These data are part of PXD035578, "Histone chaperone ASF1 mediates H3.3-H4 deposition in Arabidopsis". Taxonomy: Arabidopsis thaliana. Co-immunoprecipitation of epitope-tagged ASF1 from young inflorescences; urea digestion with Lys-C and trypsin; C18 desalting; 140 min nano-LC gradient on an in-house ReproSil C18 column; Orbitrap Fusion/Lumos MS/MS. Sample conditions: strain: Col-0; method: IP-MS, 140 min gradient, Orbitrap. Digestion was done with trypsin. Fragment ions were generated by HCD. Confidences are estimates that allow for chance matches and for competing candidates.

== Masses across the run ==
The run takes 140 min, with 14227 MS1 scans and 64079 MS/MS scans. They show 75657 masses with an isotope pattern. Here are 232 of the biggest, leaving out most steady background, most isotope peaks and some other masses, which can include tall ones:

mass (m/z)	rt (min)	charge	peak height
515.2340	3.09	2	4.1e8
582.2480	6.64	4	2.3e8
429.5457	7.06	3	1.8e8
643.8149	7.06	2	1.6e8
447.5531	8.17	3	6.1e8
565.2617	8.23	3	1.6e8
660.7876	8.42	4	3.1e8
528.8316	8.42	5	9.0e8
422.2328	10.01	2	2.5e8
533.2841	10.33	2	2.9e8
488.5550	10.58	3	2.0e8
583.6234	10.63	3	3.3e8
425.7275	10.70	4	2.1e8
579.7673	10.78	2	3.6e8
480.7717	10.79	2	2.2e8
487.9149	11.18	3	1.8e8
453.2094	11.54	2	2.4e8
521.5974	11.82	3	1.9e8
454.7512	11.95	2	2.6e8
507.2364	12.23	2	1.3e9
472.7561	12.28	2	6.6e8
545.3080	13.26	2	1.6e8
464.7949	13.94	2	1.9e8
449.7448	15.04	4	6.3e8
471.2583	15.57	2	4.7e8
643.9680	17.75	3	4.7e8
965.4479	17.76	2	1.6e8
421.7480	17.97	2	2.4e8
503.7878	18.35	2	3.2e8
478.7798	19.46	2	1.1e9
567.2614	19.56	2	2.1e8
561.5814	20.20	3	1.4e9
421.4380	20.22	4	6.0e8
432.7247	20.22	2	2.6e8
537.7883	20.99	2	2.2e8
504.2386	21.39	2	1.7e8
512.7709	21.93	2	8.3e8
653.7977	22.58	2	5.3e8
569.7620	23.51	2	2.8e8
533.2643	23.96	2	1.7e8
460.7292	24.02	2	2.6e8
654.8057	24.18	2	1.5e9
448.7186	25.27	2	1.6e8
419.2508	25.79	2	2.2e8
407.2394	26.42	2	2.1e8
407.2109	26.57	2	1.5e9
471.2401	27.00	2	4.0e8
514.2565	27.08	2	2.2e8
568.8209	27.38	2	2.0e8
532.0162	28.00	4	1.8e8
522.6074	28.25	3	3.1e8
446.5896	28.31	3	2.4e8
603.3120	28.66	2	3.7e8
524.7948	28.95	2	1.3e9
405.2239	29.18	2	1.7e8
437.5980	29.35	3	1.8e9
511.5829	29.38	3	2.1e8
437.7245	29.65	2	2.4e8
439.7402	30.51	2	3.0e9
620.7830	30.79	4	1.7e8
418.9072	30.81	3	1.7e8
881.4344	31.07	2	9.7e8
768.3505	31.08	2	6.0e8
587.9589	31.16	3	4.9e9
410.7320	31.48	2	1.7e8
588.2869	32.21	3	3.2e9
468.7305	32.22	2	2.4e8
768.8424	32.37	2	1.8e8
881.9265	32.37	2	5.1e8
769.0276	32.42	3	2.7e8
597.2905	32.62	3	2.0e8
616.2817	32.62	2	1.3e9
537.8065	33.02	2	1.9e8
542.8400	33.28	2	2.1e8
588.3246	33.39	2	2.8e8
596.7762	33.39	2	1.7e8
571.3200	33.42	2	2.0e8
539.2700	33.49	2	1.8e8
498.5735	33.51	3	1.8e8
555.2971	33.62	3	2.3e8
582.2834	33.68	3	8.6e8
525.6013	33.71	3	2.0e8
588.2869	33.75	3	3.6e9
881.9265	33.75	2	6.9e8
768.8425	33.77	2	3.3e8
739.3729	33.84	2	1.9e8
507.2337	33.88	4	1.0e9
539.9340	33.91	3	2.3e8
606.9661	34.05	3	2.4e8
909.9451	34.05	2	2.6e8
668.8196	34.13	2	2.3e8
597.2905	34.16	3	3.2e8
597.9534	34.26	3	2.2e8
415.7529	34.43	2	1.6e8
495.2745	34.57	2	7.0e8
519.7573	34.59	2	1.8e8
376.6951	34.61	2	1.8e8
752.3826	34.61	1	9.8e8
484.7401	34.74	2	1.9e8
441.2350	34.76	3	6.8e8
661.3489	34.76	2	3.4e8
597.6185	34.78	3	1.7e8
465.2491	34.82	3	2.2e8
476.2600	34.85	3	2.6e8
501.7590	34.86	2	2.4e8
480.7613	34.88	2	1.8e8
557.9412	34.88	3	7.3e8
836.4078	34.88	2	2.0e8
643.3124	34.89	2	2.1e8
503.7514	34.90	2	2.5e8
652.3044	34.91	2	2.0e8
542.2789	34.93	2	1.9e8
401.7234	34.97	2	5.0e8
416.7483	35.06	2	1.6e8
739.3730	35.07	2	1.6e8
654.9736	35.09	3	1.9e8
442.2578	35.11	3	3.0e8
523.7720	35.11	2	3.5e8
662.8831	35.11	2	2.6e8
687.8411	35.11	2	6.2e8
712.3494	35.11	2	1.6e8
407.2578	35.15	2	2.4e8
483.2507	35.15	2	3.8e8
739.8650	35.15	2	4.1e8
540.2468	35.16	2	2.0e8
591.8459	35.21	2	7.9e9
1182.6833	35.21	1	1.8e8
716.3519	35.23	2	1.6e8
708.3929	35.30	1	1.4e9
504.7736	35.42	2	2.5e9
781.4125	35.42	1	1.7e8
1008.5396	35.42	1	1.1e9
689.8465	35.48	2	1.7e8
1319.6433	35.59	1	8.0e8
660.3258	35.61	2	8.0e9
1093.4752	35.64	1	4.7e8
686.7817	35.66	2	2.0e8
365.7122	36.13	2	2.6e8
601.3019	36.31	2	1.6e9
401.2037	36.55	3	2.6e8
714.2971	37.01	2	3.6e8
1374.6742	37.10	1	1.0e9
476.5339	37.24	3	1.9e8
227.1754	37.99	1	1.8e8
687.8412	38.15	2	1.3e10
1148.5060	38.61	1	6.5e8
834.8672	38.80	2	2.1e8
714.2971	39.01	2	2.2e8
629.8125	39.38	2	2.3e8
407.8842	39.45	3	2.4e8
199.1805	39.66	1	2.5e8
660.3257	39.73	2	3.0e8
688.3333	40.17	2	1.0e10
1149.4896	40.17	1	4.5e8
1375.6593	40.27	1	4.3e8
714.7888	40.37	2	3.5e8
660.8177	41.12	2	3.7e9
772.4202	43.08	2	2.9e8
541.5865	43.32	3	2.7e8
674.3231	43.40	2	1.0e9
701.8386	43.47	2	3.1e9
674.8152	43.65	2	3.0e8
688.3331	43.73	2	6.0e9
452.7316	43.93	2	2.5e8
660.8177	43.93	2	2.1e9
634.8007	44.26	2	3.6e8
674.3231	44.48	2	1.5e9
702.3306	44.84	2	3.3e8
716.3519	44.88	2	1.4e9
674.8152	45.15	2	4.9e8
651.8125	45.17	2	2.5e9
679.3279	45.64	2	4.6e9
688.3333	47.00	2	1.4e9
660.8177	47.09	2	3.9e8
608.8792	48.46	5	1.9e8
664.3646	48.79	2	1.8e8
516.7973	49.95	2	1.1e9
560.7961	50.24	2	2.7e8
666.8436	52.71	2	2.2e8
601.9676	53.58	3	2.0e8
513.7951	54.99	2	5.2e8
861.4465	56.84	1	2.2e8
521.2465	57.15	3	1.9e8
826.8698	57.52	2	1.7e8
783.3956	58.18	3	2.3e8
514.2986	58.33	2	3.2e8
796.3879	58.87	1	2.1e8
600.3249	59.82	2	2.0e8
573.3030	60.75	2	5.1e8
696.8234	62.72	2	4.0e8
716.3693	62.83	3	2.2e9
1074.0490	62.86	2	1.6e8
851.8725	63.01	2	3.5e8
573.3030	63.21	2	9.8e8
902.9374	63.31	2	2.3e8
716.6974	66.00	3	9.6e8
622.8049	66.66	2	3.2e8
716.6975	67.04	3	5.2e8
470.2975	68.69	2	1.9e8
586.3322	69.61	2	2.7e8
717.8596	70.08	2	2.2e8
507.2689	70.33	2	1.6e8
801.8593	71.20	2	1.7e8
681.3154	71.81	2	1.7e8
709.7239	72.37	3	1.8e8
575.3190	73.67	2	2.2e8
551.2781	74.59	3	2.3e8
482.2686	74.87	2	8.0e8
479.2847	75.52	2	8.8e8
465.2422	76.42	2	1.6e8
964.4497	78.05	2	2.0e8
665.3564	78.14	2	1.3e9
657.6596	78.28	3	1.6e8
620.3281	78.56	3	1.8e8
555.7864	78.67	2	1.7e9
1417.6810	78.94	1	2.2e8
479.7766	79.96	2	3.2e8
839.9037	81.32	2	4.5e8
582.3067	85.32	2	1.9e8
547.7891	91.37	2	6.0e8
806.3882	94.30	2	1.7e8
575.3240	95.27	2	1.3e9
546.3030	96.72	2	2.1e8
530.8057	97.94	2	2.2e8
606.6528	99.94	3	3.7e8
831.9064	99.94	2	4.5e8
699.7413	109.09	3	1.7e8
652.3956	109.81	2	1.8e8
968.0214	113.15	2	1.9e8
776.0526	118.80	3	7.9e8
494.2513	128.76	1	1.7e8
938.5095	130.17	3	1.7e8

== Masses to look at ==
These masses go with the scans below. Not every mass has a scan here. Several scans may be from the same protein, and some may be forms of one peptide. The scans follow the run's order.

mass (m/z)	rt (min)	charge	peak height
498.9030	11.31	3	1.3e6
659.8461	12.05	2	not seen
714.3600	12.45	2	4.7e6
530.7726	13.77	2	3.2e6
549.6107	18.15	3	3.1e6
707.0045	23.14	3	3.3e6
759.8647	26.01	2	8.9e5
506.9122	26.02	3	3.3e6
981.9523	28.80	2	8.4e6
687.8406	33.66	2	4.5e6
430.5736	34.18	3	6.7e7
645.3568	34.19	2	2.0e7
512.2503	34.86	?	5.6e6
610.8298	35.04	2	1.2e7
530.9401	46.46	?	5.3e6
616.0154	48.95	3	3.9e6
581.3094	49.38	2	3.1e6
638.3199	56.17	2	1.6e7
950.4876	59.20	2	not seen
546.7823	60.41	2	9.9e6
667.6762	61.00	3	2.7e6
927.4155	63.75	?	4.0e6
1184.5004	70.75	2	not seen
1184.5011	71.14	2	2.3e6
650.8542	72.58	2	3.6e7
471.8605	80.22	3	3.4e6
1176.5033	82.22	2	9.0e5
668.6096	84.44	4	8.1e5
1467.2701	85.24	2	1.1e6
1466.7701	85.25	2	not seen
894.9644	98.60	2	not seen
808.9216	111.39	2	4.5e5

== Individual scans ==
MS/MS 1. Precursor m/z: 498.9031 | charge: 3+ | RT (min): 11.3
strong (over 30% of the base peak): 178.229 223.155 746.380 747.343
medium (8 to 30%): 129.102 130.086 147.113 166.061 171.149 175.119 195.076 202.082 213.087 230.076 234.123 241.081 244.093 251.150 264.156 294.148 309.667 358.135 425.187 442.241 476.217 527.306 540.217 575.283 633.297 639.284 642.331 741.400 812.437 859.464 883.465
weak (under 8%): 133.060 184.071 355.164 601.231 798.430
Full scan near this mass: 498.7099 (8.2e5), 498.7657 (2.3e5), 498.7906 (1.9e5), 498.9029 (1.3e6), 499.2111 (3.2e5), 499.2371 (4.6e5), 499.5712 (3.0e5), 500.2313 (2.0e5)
Candidates:
* (pyro)-QEQDQAAVDSHRK, 99%
Peak annotations:
- 147.113: y1
- 527.306: y4
- 264.156: y4^2+
- 642.331: y5
- 741.400: y6
- 812.437: y7
- 883.465: y8
- 442.241: y8^2+
- 241.081: b2
- 129.102: y1-18
- 130.086: y1-17
- 213.087: a2
Apparently also in the isolation window: NDQVDMM(ox)K (2+), giving b2 230.076, y2 294.148, b3 358.135, y3 425.187, y4 540.217, y5 639.284

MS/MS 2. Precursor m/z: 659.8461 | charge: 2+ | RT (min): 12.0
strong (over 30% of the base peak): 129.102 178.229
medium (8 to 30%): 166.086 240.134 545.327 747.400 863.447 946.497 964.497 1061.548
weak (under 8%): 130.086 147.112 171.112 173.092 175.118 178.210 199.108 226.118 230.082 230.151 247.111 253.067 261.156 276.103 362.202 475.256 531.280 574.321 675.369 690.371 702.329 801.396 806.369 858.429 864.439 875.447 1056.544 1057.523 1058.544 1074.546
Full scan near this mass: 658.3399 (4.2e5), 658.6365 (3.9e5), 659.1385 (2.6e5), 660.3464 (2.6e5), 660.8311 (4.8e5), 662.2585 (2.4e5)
Candidates:
* EKPTSTTVDVNK, 99%
Peak annotations:
- 147.112: y1
- 261.156: y2
- 475.256: y4
- 574.321: y5
- 675.369: y6
- 863.447: y8
- 964.497: y9
- 1061.548: y10
- 531.280: y10^2+
- 1058.544: b10
- 129.102: y1-18
- 130.086: y1-17
- 946.497: y9-18
- 240.134: b2-18
- 230.151: a2

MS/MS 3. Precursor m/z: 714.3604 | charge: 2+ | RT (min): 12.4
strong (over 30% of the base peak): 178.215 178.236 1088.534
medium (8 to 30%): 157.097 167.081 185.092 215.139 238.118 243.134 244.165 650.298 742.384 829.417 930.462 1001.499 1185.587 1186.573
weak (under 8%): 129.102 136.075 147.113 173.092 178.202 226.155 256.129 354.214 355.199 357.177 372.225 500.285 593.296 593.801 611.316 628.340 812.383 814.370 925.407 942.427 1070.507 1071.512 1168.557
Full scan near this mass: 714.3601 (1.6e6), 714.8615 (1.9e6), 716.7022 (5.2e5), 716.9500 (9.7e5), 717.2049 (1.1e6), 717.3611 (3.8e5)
Candidates:
* IEPSATSNQQQPK, 99%
Peak annotations:
- 147.113: y1
- 244.165: y2
- 372.225: y3
- 500.285: y4
- 628.340: y5
- 742.384: y6
- 829.417: y7
- 930.462: y8
- 1001.499: y9
- 1088.534: y10
- 1185.587: y11
- 593.296: y11^2+
- 243.134: b2
- 129.102: y1-18
- 226.155: y2-18
- 354.214: y3-18
- 355.199: y3-17
- 611.316: y5-17
- 812.383: y7-17
- 1071.512: y10-17
- 1168.557: y11-17
- 215.139: a2
- 157.097: int(PS-28)
- 167.081: int(PS-18)
- 173.092: int(AT)
- 185.092: int(PS)
- 238.118: int(PSA-18)
- 256.129: int(PSA)
- 357.177: int(PSAT)
- 593.801: y11^2+ isotope

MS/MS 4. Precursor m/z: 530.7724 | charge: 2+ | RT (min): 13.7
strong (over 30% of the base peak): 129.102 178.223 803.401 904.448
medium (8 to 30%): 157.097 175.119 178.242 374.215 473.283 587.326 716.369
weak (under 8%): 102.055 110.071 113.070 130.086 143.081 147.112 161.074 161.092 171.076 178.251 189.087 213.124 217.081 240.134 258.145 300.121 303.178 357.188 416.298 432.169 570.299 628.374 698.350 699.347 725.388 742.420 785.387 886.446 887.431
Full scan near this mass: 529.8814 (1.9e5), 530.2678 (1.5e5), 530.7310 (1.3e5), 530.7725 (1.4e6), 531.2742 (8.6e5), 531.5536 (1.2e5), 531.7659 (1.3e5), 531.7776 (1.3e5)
Candidates:
* GVTSENVAQR, 99%
Peak annotations:
- 175.119: y1
- 303.178: y2
- 374.215: y3
- 473.283: y4
- 587.326: y5
- 716.369: y6
- 803.401: y7
- 904.448: y8
- 157.097: b2
- 258.145: b3
- 357.188: y3-17
- 570.299: y5-17
- 699.347: y6-17
- 785.387: y7-18
- 886.446: y8-18
- 240.134: b3-18
- 129.102: a2
- 161.092: int(TS-28)
- 171.076: int(TS-18)
- 189.087: int(TS)
- 217.081: int(SE)
- 102.055: immonium E

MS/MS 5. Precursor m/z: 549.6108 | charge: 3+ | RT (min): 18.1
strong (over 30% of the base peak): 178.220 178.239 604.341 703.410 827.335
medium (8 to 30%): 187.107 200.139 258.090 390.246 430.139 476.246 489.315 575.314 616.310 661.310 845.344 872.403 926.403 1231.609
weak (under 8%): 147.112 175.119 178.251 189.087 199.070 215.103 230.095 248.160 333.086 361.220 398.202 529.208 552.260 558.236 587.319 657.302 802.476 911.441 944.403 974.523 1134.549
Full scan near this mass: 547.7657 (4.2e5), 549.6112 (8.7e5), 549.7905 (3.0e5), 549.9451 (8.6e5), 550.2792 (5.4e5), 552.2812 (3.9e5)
Candidates:
* ESAKPC(cam)GDVVDVSRK, 99%
Peak annotations:
- 147.112: y1
- 390.246: y3
- 489.315: y4
- 604.341: y5
- 703.410: y6
- 802.476: y7
- 974.523: y9
- 1134.549: y10
- 1231.609: y11
- 616.310: y11^2+
- 845.344: b8
- 944.403: b9
- 587.319: y5-17
- 199.070: b2-18
- 398.202: b4-18
- 827.335: b8-18
- 926.403: b9-18
- 189.087: a2
- 187.107: int(VS)
- 200.139: int(AK)
- 215.103: int(DV)
- 230.095: int(PC(cam)-28)
- 258.090: int(PC(cam))
- 333.086: int(C(cam)GD)
- 430.139: int(PC(cam)GD)
- 529.208: int(PC(cam)GDV)

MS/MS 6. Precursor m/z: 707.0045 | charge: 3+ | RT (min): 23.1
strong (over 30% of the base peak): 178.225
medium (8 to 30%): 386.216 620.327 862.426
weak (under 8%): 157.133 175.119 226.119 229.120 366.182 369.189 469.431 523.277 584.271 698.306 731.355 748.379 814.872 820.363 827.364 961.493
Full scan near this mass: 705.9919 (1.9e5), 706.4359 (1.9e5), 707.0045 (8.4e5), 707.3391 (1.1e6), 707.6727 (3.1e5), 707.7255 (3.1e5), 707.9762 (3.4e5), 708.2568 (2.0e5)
Candidates:
* LAPGAQTENEM(ox)VNQPHPNR, 90%
Peak annotations:
- 175.119: y1
- 386.216: y3
- 523.277: y4
- 620.327: y5
- 748.379: y6
- 862.426: y7
- 961.493: y8
- 369.189: y3-17
- 731.355: y6-17
- 366.182: y6-17^2+
- 157.133: a2
- 226.119: int(QP)
- 584.271: int(PGAQTE)

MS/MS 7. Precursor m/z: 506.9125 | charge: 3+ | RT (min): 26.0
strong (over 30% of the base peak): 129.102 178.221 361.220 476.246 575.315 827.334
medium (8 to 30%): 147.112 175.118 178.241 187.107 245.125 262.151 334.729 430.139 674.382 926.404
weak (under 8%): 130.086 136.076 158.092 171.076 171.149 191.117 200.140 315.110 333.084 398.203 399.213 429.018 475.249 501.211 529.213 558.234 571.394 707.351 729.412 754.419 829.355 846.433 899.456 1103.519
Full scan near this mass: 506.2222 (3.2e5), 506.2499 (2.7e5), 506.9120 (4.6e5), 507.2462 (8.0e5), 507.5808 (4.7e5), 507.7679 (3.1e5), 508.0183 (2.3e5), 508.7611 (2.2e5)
Relative to scan 5, this peptide measures about 128.09 Da lighter. Shifted by that mass: that scan's y3 to 262.151 (y2 here), y4 to 361.220 (y3 here), y5 to 476.246 (y4 here), y6 to 575.315 (y5 here), y7 to 674.382 (y6 here).
Candidates:
* ESAKPC(cam)GDVVDVSR, 99%
Peak annotations:
- 175.118: y1
- 262.151: y2
- 361.220: y3
- 476.246: y4
- 575.315: y5
- 674.382: y6
- 846.433: y8
- 1103.519: y10
- 158.092: y1-17
- 245.125: y2-17
- 398.203: b4-18
- 827.334: b8-18
- 926.404: b9-18
- 187.107: int(VS)
- 200.140: int(AK)
- 315.110: int(PC(cam)G)
- 333.084: int(C(cam)GD)
- 430.139: int(PC(cam)GD)

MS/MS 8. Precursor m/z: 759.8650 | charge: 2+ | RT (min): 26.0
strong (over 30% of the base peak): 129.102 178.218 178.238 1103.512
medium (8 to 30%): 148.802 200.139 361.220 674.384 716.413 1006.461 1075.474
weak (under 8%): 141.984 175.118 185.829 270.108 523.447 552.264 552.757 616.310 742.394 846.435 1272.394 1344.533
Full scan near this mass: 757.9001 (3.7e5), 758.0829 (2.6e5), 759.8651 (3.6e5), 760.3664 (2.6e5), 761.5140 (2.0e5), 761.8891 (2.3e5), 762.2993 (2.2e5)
Same neutral mass as scan 7, in a different charge state and at about the same time. Recurring here: that scan's y1, y3, y6, y8 and y10.
Candidates:
* ESAKPC(cam)GDVVDVSR, 99%
Peak annotations:
- 175.118: y1
- 361.220: y3
- 674.384: y6
- 846.435: y8
- 1006.461: y9
- 1103.512: y10
- 552.264: y10^2+
- 616.310: y11^2+
- 270.108: b3-18

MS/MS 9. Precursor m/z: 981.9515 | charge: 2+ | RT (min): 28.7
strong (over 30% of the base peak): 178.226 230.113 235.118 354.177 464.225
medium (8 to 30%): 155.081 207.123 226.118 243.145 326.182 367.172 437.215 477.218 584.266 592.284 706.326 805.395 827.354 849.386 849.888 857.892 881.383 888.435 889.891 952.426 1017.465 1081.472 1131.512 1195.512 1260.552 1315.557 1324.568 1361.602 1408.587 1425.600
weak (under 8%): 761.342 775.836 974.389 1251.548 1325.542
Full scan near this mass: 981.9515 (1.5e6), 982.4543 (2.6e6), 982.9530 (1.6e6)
Relative to scan 6, the neutral mass is about 156.10 Da lighter. Shifted by that mass: that scan's y3 to 230.113 (y2 here), y4 to 367.172 (y3 here), y5 to 464.225 (y4 here), y6 to 592.284 (y5 here), y7 to 706.326 (y6 here).
Candidates:
* LAPGAQTENEM(ox)VNQPHPN, 99%
Peak annotations:
- 230.113: y2
- 367.172: y3
- 464.225: y4
- 592.284: y5
- 706.326: y6
- 805.395: y7
- 952.426: y8
- 1081.472: y9
- 1195.512: y10
- 1324.568: y11
- 1425.600: y12
- 889.891: y16^2+
- 888.435: y8-64
- 1131.512: y10-64
- 1260.552: y11-64
- 1361.602: y12-64
- 1408.587: y12-17
- 857.892: y16-64^2+
- 881.383: y16-17^2+
- 226.118: int(APG)
- 354.177: int(PGAQ)
- 477.218: int(NQPH)
- 584.266: int(PGAQTE)

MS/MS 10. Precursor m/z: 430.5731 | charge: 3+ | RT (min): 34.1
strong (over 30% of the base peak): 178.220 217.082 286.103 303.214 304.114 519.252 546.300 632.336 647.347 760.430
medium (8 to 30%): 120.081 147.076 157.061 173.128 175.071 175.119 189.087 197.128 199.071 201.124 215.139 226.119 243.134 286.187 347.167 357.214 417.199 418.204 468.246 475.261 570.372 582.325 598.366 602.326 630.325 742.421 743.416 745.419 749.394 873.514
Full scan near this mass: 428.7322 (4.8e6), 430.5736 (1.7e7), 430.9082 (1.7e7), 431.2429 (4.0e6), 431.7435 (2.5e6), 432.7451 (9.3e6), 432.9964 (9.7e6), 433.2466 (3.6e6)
Candidates:
* ISSEILTAGDRK, 99%
Peak annotations:
- 303.214: y2
- 475.261: y4
- 546.300: y5
- 647.347: y6
- 760.430: y7
- 873.514: y8
- 201.124: b2
- 417.199: b4
- 286.187: y2-17
- 630.325: y6-17
- 742.421: y7-18
- 173.128: a2
- 147.076: int(SS-28)
- 157.061: int(SS-18)
- 175.071: int(SS)
- 189.087: int(SE-28)
- 197.128: int(LT-18)
- 199.071: int(SE-18)
- 215.139: int(LT)
- 217.082: int(SE)
- 243.134: int(EI)
- 286.103: int(SSE-18)
- 304.114: int(SSE)

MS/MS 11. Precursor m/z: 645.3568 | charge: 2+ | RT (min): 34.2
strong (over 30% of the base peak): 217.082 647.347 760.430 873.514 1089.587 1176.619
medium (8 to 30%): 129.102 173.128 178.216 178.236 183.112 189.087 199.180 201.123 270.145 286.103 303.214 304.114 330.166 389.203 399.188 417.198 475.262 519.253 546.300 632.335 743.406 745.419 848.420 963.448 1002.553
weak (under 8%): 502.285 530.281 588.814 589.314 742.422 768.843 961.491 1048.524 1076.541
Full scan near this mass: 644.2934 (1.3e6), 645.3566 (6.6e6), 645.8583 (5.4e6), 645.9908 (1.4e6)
Same neutral mass as scan 10, in a different charge state and at about the same time. Shared peaks include scan 10's b2, b4, y2, y4, y5, y6, y7 and y8.
Candidates:
* ISSEILTAGDRK, 99%
Peak annotations:
- 303.214: y2
- 475.262: y4
- 546.300: y5
- 647.347: y6
- 760.430: y7
- 873.514: y8
- 1002.553: y9
- 1089.587: y10
- 1176.619: y11
- 588.814: y11^2+
- 201.123: b2
- 417.198: b4
- 530.281: b5
- 129.102: y1-18
- 742.422: y7-18
- 743.406: y7-17
- 183.112: b2-18
- 270.145: b3-18
- 399.188: b4-18
- 173.128: a2
- 389.203: a4
- 502.285: a5
- 189.087: int(SE-28)
- 217.082: int(SE)
- 286.103: int(SSE-18)
- 304.114: int(SSE)
- 330.166: int(SEI)
- 589.314: y11^2+ isotope

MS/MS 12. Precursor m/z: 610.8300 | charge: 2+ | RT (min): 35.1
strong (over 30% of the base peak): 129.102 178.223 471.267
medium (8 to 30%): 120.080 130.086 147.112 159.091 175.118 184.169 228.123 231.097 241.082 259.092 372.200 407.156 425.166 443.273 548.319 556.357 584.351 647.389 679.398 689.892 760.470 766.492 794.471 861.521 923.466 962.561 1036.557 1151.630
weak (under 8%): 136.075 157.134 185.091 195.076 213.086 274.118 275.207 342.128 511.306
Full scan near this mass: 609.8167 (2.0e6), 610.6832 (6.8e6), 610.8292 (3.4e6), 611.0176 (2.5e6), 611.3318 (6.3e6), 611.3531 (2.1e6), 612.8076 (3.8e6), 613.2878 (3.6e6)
Candidates:
* EETTLVSWKK, 99%
Peak annotations:
- 147.112: y1
- 275.207: y2
- 548.319: y4
- 647.389: y5
- 760.470: y6
- 861.521: y7
- 962.561: y8
- 259.092: b2
- 129.102: y1-18
- 130.086: y1-17
- 443.273: y3-18
- 241.082: b2-18
- 342.128: b3-18
- 231.097: a2
- 159.091: immonium W

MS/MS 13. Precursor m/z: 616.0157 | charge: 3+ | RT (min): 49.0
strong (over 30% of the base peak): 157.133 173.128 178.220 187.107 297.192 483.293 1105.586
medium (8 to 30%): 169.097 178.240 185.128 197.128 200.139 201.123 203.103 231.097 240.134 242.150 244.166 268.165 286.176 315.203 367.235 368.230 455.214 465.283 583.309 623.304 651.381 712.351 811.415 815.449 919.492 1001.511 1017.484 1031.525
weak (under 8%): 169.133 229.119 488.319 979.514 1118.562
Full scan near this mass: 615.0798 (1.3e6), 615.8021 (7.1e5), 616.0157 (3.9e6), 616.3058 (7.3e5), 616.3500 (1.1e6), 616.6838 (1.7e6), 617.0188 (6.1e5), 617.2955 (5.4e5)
Candidates:
* ALTVVEKPVEEPAPAKPA, 90%
Peak annotations:
- 187.107: y2
- 315.203: y3
- 483.293: y5
- 242.150: y5^2+
- 651.381: y7
- 1105.586: y11
- 185.128: b2
- 286.176: b3
- 169.097: y2-18
- 297.192: y3-18
- 368.230: y4-18
- 268.165: b3-18
- 367.235: b4-18
- 157.133: a2
- 240.134: int(APA)
- 455.214: int(PVEE)
- 465.283: int(PAPAK)
- 623.304: int(PVEEPA)

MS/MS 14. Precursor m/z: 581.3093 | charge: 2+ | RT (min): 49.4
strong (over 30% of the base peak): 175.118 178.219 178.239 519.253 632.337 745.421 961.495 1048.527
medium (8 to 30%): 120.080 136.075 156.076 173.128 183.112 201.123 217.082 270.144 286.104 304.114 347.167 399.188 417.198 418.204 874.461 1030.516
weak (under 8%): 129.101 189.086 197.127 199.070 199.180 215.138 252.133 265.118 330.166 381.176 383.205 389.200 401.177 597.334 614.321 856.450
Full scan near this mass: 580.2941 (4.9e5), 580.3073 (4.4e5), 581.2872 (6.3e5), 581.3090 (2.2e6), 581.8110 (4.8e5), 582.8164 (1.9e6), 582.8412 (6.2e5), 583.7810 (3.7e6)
Relative to scan 10, this peptide measures about 128.09 Da lighter. Shared peaks include that scan's b2 and b4. Moved by the same mass: scan 10's y2 to 175.118 (y1 here), y4 to 347.167 (y3 here), y5 to 418.204 (y4 here), y6 to 519.253 (y5 here), y7 to 632.337 (y6 here).
Candidates:
* ISSEILTAGDR, 99%
Peak annotations:
- 175.118: y1
- 347.167: y3
- 418.204: y4
- 519.253: y5
- 632.337: y6
- 745.421: y7
- 874.461: y8
- 961.495: y9
- 1048.527: y10
- 201.123: b2
- 417.198: b4
- 401.177: y4-17
- 614.321: y6-18
- 856.450: y8-18
- 1030.516: y10-18
- 183.112: b2-18
- 270.144: b3-18
- 399.188: b4-18
- 173.128: a2
- 389.200: a4
- 189.086: int(SE-28)
- 197.127: int(LT-18)
- 199.070: int(SE-18)
- 215.138: int(LT)
- 217.082: int(SE)
- 286.104: int(SSE-18)
- 304.114: int(SSE)
- 330.166: int(SEI)

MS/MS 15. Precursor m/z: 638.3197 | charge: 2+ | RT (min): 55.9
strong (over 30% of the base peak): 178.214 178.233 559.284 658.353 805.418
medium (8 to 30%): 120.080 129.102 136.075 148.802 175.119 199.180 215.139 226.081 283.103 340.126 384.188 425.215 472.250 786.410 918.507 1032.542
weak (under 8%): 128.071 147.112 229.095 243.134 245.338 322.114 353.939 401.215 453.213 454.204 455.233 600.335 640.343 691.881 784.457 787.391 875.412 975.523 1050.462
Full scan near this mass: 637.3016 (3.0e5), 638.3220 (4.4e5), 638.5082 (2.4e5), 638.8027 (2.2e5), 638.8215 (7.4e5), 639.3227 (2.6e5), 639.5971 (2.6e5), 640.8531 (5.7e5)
Candidates:
* ENGGLFVSAPER, 99%
Peak annotations:
- 175.119: y1
- 401.215: y3
- 472.250: y4
- 559.284: y5
- 658.353: y6
- 805.418: y7
- 918.507: y8
- 975.523: y9
- 1032.542: y10
- 875.412: b9
- 384.188: y3-17
- 640.343: y6-18
- 226.081: b2-18
- 283.103: b3-18
- 340.126: b4-18
- 453.213: b5-18
- 229.095: int(NGG)
- 120.080: immonium F

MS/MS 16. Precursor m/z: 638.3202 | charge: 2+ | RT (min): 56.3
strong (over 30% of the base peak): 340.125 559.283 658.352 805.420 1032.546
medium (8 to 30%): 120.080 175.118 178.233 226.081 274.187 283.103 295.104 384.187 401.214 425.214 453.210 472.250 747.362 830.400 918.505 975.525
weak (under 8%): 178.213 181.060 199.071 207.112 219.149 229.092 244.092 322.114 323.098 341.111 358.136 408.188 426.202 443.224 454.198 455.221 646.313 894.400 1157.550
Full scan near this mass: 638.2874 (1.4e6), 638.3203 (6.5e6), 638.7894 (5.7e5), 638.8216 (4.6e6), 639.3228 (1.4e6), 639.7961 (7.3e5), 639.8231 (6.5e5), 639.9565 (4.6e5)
The same precursor as scan 15 and at about the same time. Recurring here: scan 15's y3, y4, y5, y6, y7, y8, y9 and y10.
Candidates:
* ENGGLFVSAPER, 99%
Peak annotations:
- 175.118: y1
- 401.214: y3
- 472.250: y4
- 559.283: y5
- 658.352: y6
- 805.420: y7
- 918.505: y8
- 975.525: y9
- 1032.546: y10
- 244.092: b2
- 358.136: b4
- 384.187: y3-17
- 455.221: y4-17
- 226.081: b2-18
- 283.103: b3-18
- 340.125: b4-18
- 341.111: b4-17
- 453.210: b5-18
- 229.092: int(NGG)
- 120.080: immonium F

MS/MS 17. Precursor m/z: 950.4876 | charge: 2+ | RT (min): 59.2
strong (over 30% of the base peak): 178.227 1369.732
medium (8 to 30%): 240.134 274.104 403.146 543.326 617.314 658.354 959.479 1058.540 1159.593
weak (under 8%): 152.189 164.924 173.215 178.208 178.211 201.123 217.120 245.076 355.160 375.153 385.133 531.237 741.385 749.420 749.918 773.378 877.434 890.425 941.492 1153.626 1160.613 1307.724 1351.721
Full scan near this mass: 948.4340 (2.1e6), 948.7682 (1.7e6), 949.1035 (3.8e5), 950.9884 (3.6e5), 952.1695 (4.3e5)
Candidates:
* TGDEKPITVSVDDGIRPT, 99%
Peak annotations:
- 217.120: y2
- 543.326: y5
- 658.354: y6
- 773.378: y7
- 959.479: y9
- 1058.540: y10
- 1159.593: y11
- 1369.732: y13
- 749.420: y14^2+
- 274.104: b3
- 403.146: b4
- 531.237: b5
- 741.385: b7
- 941.492: b9
- 1351.721: y13-18
- 385.133: b4-18
- 375.153: a4
- 201.123: int(TV)
- 245.076: int(DE)
- 749.918: y14^2+ isotope

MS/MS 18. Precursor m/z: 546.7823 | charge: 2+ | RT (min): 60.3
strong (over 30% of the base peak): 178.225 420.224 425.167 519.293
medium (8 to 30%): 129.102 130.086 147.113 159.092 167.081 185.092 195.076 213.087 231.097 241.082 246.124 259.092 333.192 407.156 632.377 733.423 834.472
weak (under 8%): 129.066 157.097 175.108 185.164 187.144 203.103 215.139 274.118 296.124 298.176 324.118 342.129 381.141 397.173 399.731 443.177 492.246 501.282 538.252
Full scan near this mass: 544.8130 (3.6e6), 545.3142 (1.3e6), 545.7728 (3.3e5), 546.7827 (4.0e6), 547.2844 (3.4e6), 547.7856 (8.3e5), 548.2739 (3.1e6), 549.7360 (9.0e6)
Against scan 12, this peptide measures about 128.10 Da lighter. Shared peaks include that scan's b2 and y1. Shifted by that mass: that scan's y4 to 420.224 (y3 here), y5 to 519.293 (y4 here), y6 to 632.377 (y5 here), y7 to 733.423 (y6 here), y8 to 834.472 (y7 here).
Candidates:
* EETTLVSWK, 99%
Peak annotations:
- 147.113: y1
- 333.192: y2
- 420.224: y3
- 519.293: y4
- 632.377: y5
- 733.423: y6
- 834.472: y7
- 259.092: b2
- 129.102: y1-18
- 130.086: y1-17
- 501.282: y4-18
- 241.082: b2-18
- 342.129: b3-18
- 443.177: b4-18
- 231.097: a2
- 175.108: int(TT-28)
- 185.092: int(TT-18)
- 187.144: int(TL-28)
- 203.103: int(TT)
- 215.139: int(TL)
- 246.124: int(SW-28)
- 274.118: int(SW)
- 159.092: immonium W

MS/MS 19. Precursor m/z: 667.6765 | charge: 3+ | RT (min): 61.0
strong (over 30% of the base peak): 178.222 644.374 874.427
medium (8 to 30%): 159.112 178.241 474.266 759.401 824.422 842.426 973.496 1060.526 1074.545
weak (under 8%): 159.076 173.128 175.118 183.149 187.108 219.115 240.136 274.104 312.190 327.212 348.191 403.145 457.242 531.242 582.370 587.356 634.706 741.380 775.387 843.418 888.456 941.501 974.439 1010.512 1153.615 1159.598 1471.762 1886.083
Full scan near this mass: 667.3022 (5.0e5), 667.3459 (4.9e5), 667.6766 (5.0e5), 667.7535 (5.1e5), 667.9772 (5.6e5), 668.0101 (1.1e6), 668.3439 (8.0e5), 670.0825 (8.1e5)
Relative to scan 17, this peptide measures about 101.05 Da heavier. Recurring here: scan 17's b3, b4, b5, b7 and b9. Moved by the same mass: that scan's y5 to 644.374 (y6 here), y6 to 759.401 (y7 here), y7 to 874.427 (y8 here), y9 to 1060.526 (y10 here), y10 to 1159.598 (y11 here).
Candidates:
* TGDEKPITVSVDDGIRPTT, 99%
Peak annotations:
- 474.266: y4
- 587.356: y5
- 644.374: y6
- 759.401: y7
- 874.427: y8
- 973.496: y9
- 1060.526: y10
- 1159.598: y11
- 159.076: b2
- 274.104: b3
- 403.145: b4
- 531.242: b5
- 741.380: b7
- 842.426: b8
- 941.501: b9
- 457.242: y4-17
- 824.422: b8-18
- 1010.512: b10-18
- 159.112: int(VS-28)
- 187.108: int(VS)
- 312.190: int(PIT)
- 327.212: int(GIR)

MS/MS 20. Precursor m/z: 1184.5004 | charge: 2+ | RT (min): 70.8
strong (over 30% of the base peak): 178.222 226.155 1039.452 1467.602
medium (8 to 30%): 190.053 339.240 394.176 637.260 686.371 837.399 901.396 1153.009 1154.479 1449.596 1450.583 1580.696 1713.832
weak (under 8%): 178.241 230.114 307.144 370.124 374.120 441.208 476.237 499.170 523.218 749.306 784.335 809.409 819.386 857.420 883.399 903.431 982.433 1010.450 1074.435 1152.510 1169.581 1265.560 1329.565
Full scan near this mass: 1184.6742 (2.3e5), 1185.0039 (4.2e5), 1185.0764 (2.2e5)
Candidates:
* (ac)-M(ox)EDEPKLPTDDGPTFNESC(cam)K, 99%
Peak annotations:
- 307.144: y2
- 394.176: y3
- 523.218: y4
- 637.260: y5
- 784.335: y6
- 982.433: y8
- 1039.452: y9
- 1154.479: y10
- 1467.602: y13
- 1580.696: y14
- 903.431: y16^2+
- 190.053: b1
- 901.396: b7
- 1329.565: b11
- 1449.596: y13-18
- 1450.583: y13-17
- 370.124: b3-64
- 499.170: b4-64
- 837.399: b7-64
- 883.399: b7-18
- 1265.560: b11-64
- 1152.510: precursor-64^2+
- 226.155: int(PK)
- 339.240: int(PKL)
- 374.120: int(EDE)
- 1153.009: precursor-64^2+ isotope

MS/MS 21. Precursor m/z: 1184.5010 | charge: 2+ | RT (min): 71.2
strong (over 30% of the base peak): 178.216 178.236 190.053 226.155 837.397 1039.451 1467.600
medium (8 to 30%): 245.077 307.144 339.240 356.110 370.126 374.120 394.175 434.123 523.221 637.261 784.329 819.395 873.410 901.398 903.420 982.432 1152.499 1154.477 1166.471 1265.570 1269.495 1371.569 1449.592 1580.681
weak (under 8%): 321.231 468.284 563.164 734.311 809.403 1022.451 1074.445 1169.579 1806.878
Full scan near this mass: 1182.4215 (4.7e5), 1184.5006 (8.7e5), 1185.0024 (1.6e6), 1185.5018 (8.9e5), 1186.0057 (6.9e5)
The same precursor as scan 20 and at about the same time. Recurring here: scan 20's y5, y6, y8, y9, y10, y13, y14 and y16^2+.
Candidates:
* (ac)-M(ox)EDEPKLPTDDGPTFNESC(cam)K, 99%
Peak annotations:
- 307.144: y2
- 394.175: y3
- 523.221: y4
- 637.261: y5
- 784.329: y6
- 982.432: y8
- 1039.451: y9
- 1154.477: y10
- 1269.495: y11
- 1467.600: y13
- 734.311: y13^2+
- 1580.681: y14
- 903.420: y16^2+
- 190.053: b1
- 434.123: b3
- 563.164: b4
- 901.398: b7
- 1449.592: y13-18
- 370.126: b3-64
- 837.397: b7-64
- 1152.499: precursor-64^2+
- 226.155: int(PK)
- 245.077: int(ED)
- 339.240: int(PKL)
- 356.110: int(EDE-18)
- 374.120: int(EDE)
- 468.284: int(EPKL)

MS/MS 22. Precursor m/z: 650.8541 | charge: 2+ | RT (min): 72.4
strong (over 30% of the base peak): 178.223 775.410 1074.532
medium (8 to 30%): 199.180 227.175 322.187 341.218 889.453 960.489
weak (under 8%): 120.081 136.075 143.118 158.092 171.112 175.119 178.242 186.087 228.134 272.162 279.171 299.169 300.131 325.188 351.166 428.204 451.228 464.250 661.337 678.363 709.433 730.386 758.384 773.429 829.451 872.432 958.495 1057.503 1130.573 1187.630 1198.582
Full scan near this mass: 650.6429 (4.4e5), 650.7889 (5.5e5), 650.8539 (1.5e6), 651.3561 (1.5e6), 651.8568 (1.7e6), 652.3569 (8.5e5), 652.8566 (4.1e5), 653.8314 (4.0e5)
Candidates:
* LLNANPNLEFR, 99%
Peak annotations:
- 175.119: y1
- 322.187: y2
- 451.228: y3
- 678.363: y5
- 775.410: y6
- 889.453: y7
- 960.489: y8
- 1074.532: y9
- 227.175: b2
- 341.218: b3
- 158.092: y1-17
- 758.384: y6-17
- 872.432: y7-17
- 1057.503: y9-17
- 199.180: a2
- 186.087: int(NA)
- 228.134: int(LN)
- 299.169: int(LNA)
- 300.131: int(NAN)
- 325.188: int(PNL)
- 120.081: immonium F

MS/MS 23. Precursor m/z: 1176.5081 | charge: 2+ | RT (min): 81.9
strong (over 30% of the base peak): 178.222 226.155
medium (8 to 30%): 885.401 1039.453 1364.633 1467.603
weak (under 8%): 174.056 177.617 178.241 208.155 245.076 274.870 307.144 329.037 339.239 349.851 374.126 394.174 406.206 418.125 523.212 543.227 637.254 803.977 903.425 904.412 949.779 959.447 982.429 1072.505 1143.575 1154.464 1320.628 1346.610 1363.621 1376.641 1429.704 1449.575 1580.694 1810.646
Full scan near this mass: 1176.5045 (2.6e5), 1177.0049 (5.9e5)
Relative to scan 20, this peptide measures about 15.98 Da lighter. The peaks in common include scan 20's y3, y4, y5, y8, y9, y10, y14 and y16^2+. Shifted by that mass: scan 20's b7 to 885.401.
Candidates:
* (ac)-MEDEPKLPTDDGPTFNESC(cam)K, 99%
Peak annotations:
- 307.144: y2
- 394.174: y3
- 523.212: y4
- 637.254: y5
- 982.429: y8
- 1039.453: y9
- 1154.464: y10
- 1580.694: y14
- 903.425: y16^2+
- 174.056: b1
- 418.125: b3
- 885.401: b7
- 1467.603: b13
- 1449.575: y13-18
- 959.447: y17-17^2+
- 339.239: int(PKL)

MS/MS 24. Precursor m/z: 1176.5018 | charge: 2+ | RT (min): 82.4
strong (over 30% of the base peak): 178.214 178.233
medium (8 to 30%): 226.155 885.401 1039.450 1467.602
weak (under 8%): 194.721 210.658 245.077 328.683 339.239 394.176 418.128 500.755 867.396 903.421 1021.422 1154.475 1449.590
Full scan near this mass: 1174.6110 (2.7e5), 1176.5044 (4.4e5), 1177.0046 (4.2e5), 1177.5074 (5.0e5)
The same precursor as scan 23 and at about the same time. The peaks in common include that scan's b3, b7, y3, y9, y10 and y16^2+.
Candidates:
* (ac)-MEDEPKLPTDDGPTFNESC(cam)K, 90%
Peak annotations:
- 394.176: y3
- 1039.450: y9
- 1154.475: y10
- 903.421: y16^2+
- 418.128: b3
- 885.401: b7
- 1449.590: y13-18
- 867.396: b7-18
- 339.239: int(PKL)

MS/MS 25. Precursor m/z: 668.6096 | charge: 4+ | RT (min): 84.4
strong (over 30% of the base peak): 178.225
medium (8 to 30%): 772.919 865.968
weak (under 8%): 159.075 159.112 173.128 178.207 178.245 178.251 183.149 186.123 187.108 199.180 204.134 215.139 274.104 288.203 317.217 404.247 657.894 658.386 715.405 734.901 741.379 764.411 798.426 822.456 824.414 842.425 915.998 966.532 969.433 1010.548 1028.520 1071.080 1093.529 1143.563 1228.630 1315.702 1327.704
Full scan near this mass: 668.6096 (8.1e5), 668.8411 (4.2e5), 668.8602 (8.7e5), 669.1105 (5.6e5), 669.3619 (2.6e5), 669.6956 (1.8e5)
Against scan 19, the neutral mass is about 670.40 Da heavier. Shared peaks include scan 19's b2, b3, b7 and b8.
Candidates:
* TGDEKPITVSVDDGIRPTTTLASLGK, 99%
Peak annotations:
- 204.134: y2
- 317.217: y3
- 159.112: y3^2+
- 404.247: y4
- 657.894: y13^2+
- 715.405: y14^2+
- 772.919: y15^2+
- 822.456: y16^2+
- 865.968: y17^2+
- 1071.080: y21^2+
- 159.075: b2
- 274.104: b3
- 741.379: b7
- 842.425: b8
- 1028.520: b10
- 186.123: y2-18
- 187.108: y2-17
- 764.411: y15-17^2+
- 824.414: b8-18

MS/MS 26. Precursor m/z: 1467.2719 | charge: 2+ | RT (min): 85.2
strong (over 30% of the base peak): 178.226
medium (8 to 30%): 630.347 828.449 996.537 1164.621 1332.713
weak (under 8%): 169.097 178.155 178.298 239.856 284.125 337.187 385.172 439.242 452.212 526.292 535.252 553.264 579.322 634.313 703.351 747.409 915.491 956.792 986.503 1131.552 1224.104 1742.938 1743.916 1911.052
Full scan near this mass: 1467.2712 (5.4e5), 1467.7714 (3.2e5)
Candidates:
* VTTPAPADTPAPAPAEIPAPAPAPTPADVTK picked at isotope +1, 60%
Peak annotations:
- 630.347: y6
- 828.449: y8
- 996.537: y10
- 1164.621: y12
- 1332.713: y14
- 1742.938: y18
- 284.125: int(PAD)
- 337.187: int(PAPA)
- 385.172: int(PADT)
- 452.212: int(PAPAD)
- 553.264: int(PAPADT)

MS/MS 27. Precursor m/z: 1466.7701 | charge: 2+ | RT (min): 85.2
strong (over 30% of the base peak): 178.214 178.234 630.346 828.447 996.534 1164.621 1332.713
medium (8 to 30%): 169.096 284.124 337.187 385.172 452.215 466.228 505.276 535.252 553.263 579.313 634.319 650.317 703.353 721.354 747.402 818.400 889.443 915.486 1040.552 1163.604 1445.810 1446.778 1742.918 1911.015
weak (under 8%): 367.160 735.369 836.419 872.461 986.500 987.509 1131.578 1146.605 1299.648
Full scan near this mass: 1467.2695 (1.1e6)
Candidates:
* VTTPAPADTPAPAPAEIPAPAPAPTPADVTK, 90%
Peak annotations:
- 630.346: y6
- 828.447: y8
- 996.534: y10
- 1164.621: y12
- 1332.713: y14
- 1445.810: y15
- 1742.918: y18
- 1911.015: y20
- 1146.605: y12-18
- 735.369: b8-18
- 836.419: b9-18
- 169.096: int(PA)
- 284.124: int(PAD)
- 337.187: int(PAPA)
- 385.172: int(PADT)
- 452.215: int(PAPAD)
- 466.228: int(PAPAE)
- 505.276: int(PAPAPA)
- 553.263: int(PAPADT)
- 579.313: int(PAPAEI)

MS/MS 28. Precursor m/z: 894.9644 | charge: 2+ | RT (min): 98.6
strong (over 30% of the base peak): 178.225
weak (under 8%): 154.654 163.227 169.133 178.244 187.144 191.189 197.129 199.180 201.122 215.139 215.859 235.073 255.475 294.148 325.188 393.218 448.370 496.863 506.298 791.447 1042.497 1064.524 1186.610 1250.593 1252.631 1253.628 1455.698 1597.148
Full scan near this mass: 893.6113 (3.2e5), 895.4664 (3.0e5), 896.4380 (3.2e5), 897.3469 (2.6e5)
Candidates:
* TLPVQWENSDILVM(ox)K, 90%
Peak annotations:
- 294.148: y2
- 393.218: y3
- 506.298: y4
- 1064.524: y9
- 1250.593: y10
- 215.139: b2
- 1186.610: y10-64
- 197.129: b2-18
- 187.144: a2

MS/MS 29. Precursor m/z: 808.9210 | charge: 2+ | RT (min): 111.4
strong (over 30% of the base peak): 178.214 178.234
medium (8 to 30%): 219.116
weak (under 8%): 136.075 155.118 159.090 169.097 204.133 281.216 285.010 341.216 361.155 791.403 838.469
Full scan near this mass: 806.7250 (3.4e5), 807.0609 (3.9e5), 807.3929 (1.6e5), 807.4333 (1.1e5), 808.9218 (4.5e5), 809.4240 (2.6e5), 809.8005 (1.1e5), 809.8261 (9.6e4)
Candidates:
* M(ox)VNASFITGLSYLGK, 60%
Peak annotations:
- 204.133: y2
- 838.469: y8
- 361.155: b3
- 219.116: a2
- 136.075: immonium Y

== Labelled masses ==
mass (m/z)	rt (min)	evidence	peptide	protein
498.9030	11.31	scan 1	(pyro)-QEQDQAAVDSHRK	PED1
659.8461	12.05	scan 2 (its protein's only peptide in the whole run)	EKPTSTTVDVNK	TWD40-1 (rests on one peptide)
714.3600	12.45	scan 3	IEPSATSNQQQPK	UBN2
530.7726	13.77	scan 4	GVTSENVAQR	PED1
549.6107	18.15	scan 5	ESAKPC(cam)GDVVDVSRK	UBN2
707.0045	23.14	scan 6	LAPGAQTENEM(ox)VNQPHPNR	UBN2
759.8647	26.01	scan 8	ESAKPC(cam)GDVVDVSR	UBN2
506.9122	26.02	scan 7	ESAKPC(cam)GDVVDVSR	UBN2
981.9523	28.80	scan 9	LAPGAQTENEM(ox)VNQPHPN	UBN2
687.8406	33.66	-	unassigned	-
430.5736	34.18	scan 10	ISSEILTAGDRK	UBN2
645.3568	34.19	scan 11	ISSEILTAGDRK	UBN2
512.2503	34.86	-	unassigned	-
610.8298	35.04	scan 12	EETTLVSWKK	UBN2
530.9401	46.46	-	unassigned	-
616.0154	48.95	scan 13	ALTVVEKPVEEPAPAKPA	At3g61260
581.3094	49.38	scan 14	ISSEILTAGDR	UBN2
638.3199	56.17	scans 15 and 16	ENGGLFVSAPER	UBN2
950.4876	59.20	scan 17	TGDEKPITVSVDDGIRPT	PED1
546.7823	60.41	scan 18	EETTLVSWK	UBN2
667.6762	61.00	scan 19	TGDEKPITVSVDDGIRPTT	PED1
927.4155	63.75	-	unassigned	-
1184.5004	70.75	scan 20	(ac)-M(ox)EDEPKLPTDDGPTFNESC(cam)K	UBN2
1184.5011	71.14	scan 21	(ac)-M(ox)EDEPKLPTDDGPTFNESC(cam)K	UBN2
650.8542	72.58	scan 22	LLNANPNLEFR	UBN2
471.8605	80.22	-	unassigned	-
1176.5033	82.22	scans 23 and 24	(ac)-MEDEPKLPTDDGPTFNESC(cam)K	UBN2
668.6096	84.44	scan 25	TGDEKPITVSVDDGIRPTTTLASLGK	PED1
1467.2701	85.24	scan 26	VTTPAPADTPAPAPAEIPAPAPAPTPADVTK picked at isotope +1 (uncertain)	At3g61260, if the peptide is right
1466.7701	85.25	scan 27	VTTPAPADTPAPAPAEIPAPAPAPTPADVTK	At3g61260
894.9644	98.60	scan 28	TLPVQWENSDILVM(ox)K	AD domain-containing protein (A0A178WHV7)
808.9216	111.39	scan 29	M(ox)VNASFITGLSYLGK (uncertain)	AD domain-containing protein (A0A178WHV7), if the peptide is right

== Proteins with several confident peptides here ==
- Scans 1, 4, 17, 19 and 25: 5 peptides of 3-ketoacyl-CoA thiolase 2, peroxisomal (PED1, Q56WD9). These scans cover residues 197-206, 212-224 and 250-275 of its 462 residues.
- Scans 3, 5, 6, 7, 8, 9, 10, 11, 12, 14, 15, 16, 18, 20, 21, 22, 23 and 24: 12 peptides of Ubinuclein-2 (UBN2, F4I700). These scans cover residues 1-32, 41-50, 58-99, 169-181 and 187-201 of its 717 residues.
- Scans 13 and 27: 2 peptides of Uncharacterized protein At3g61260 (At3g61260, Q9M2D8). These scans cover residues 17-47 and 68-85 of its 212 residues. Scan 26 may belong here too.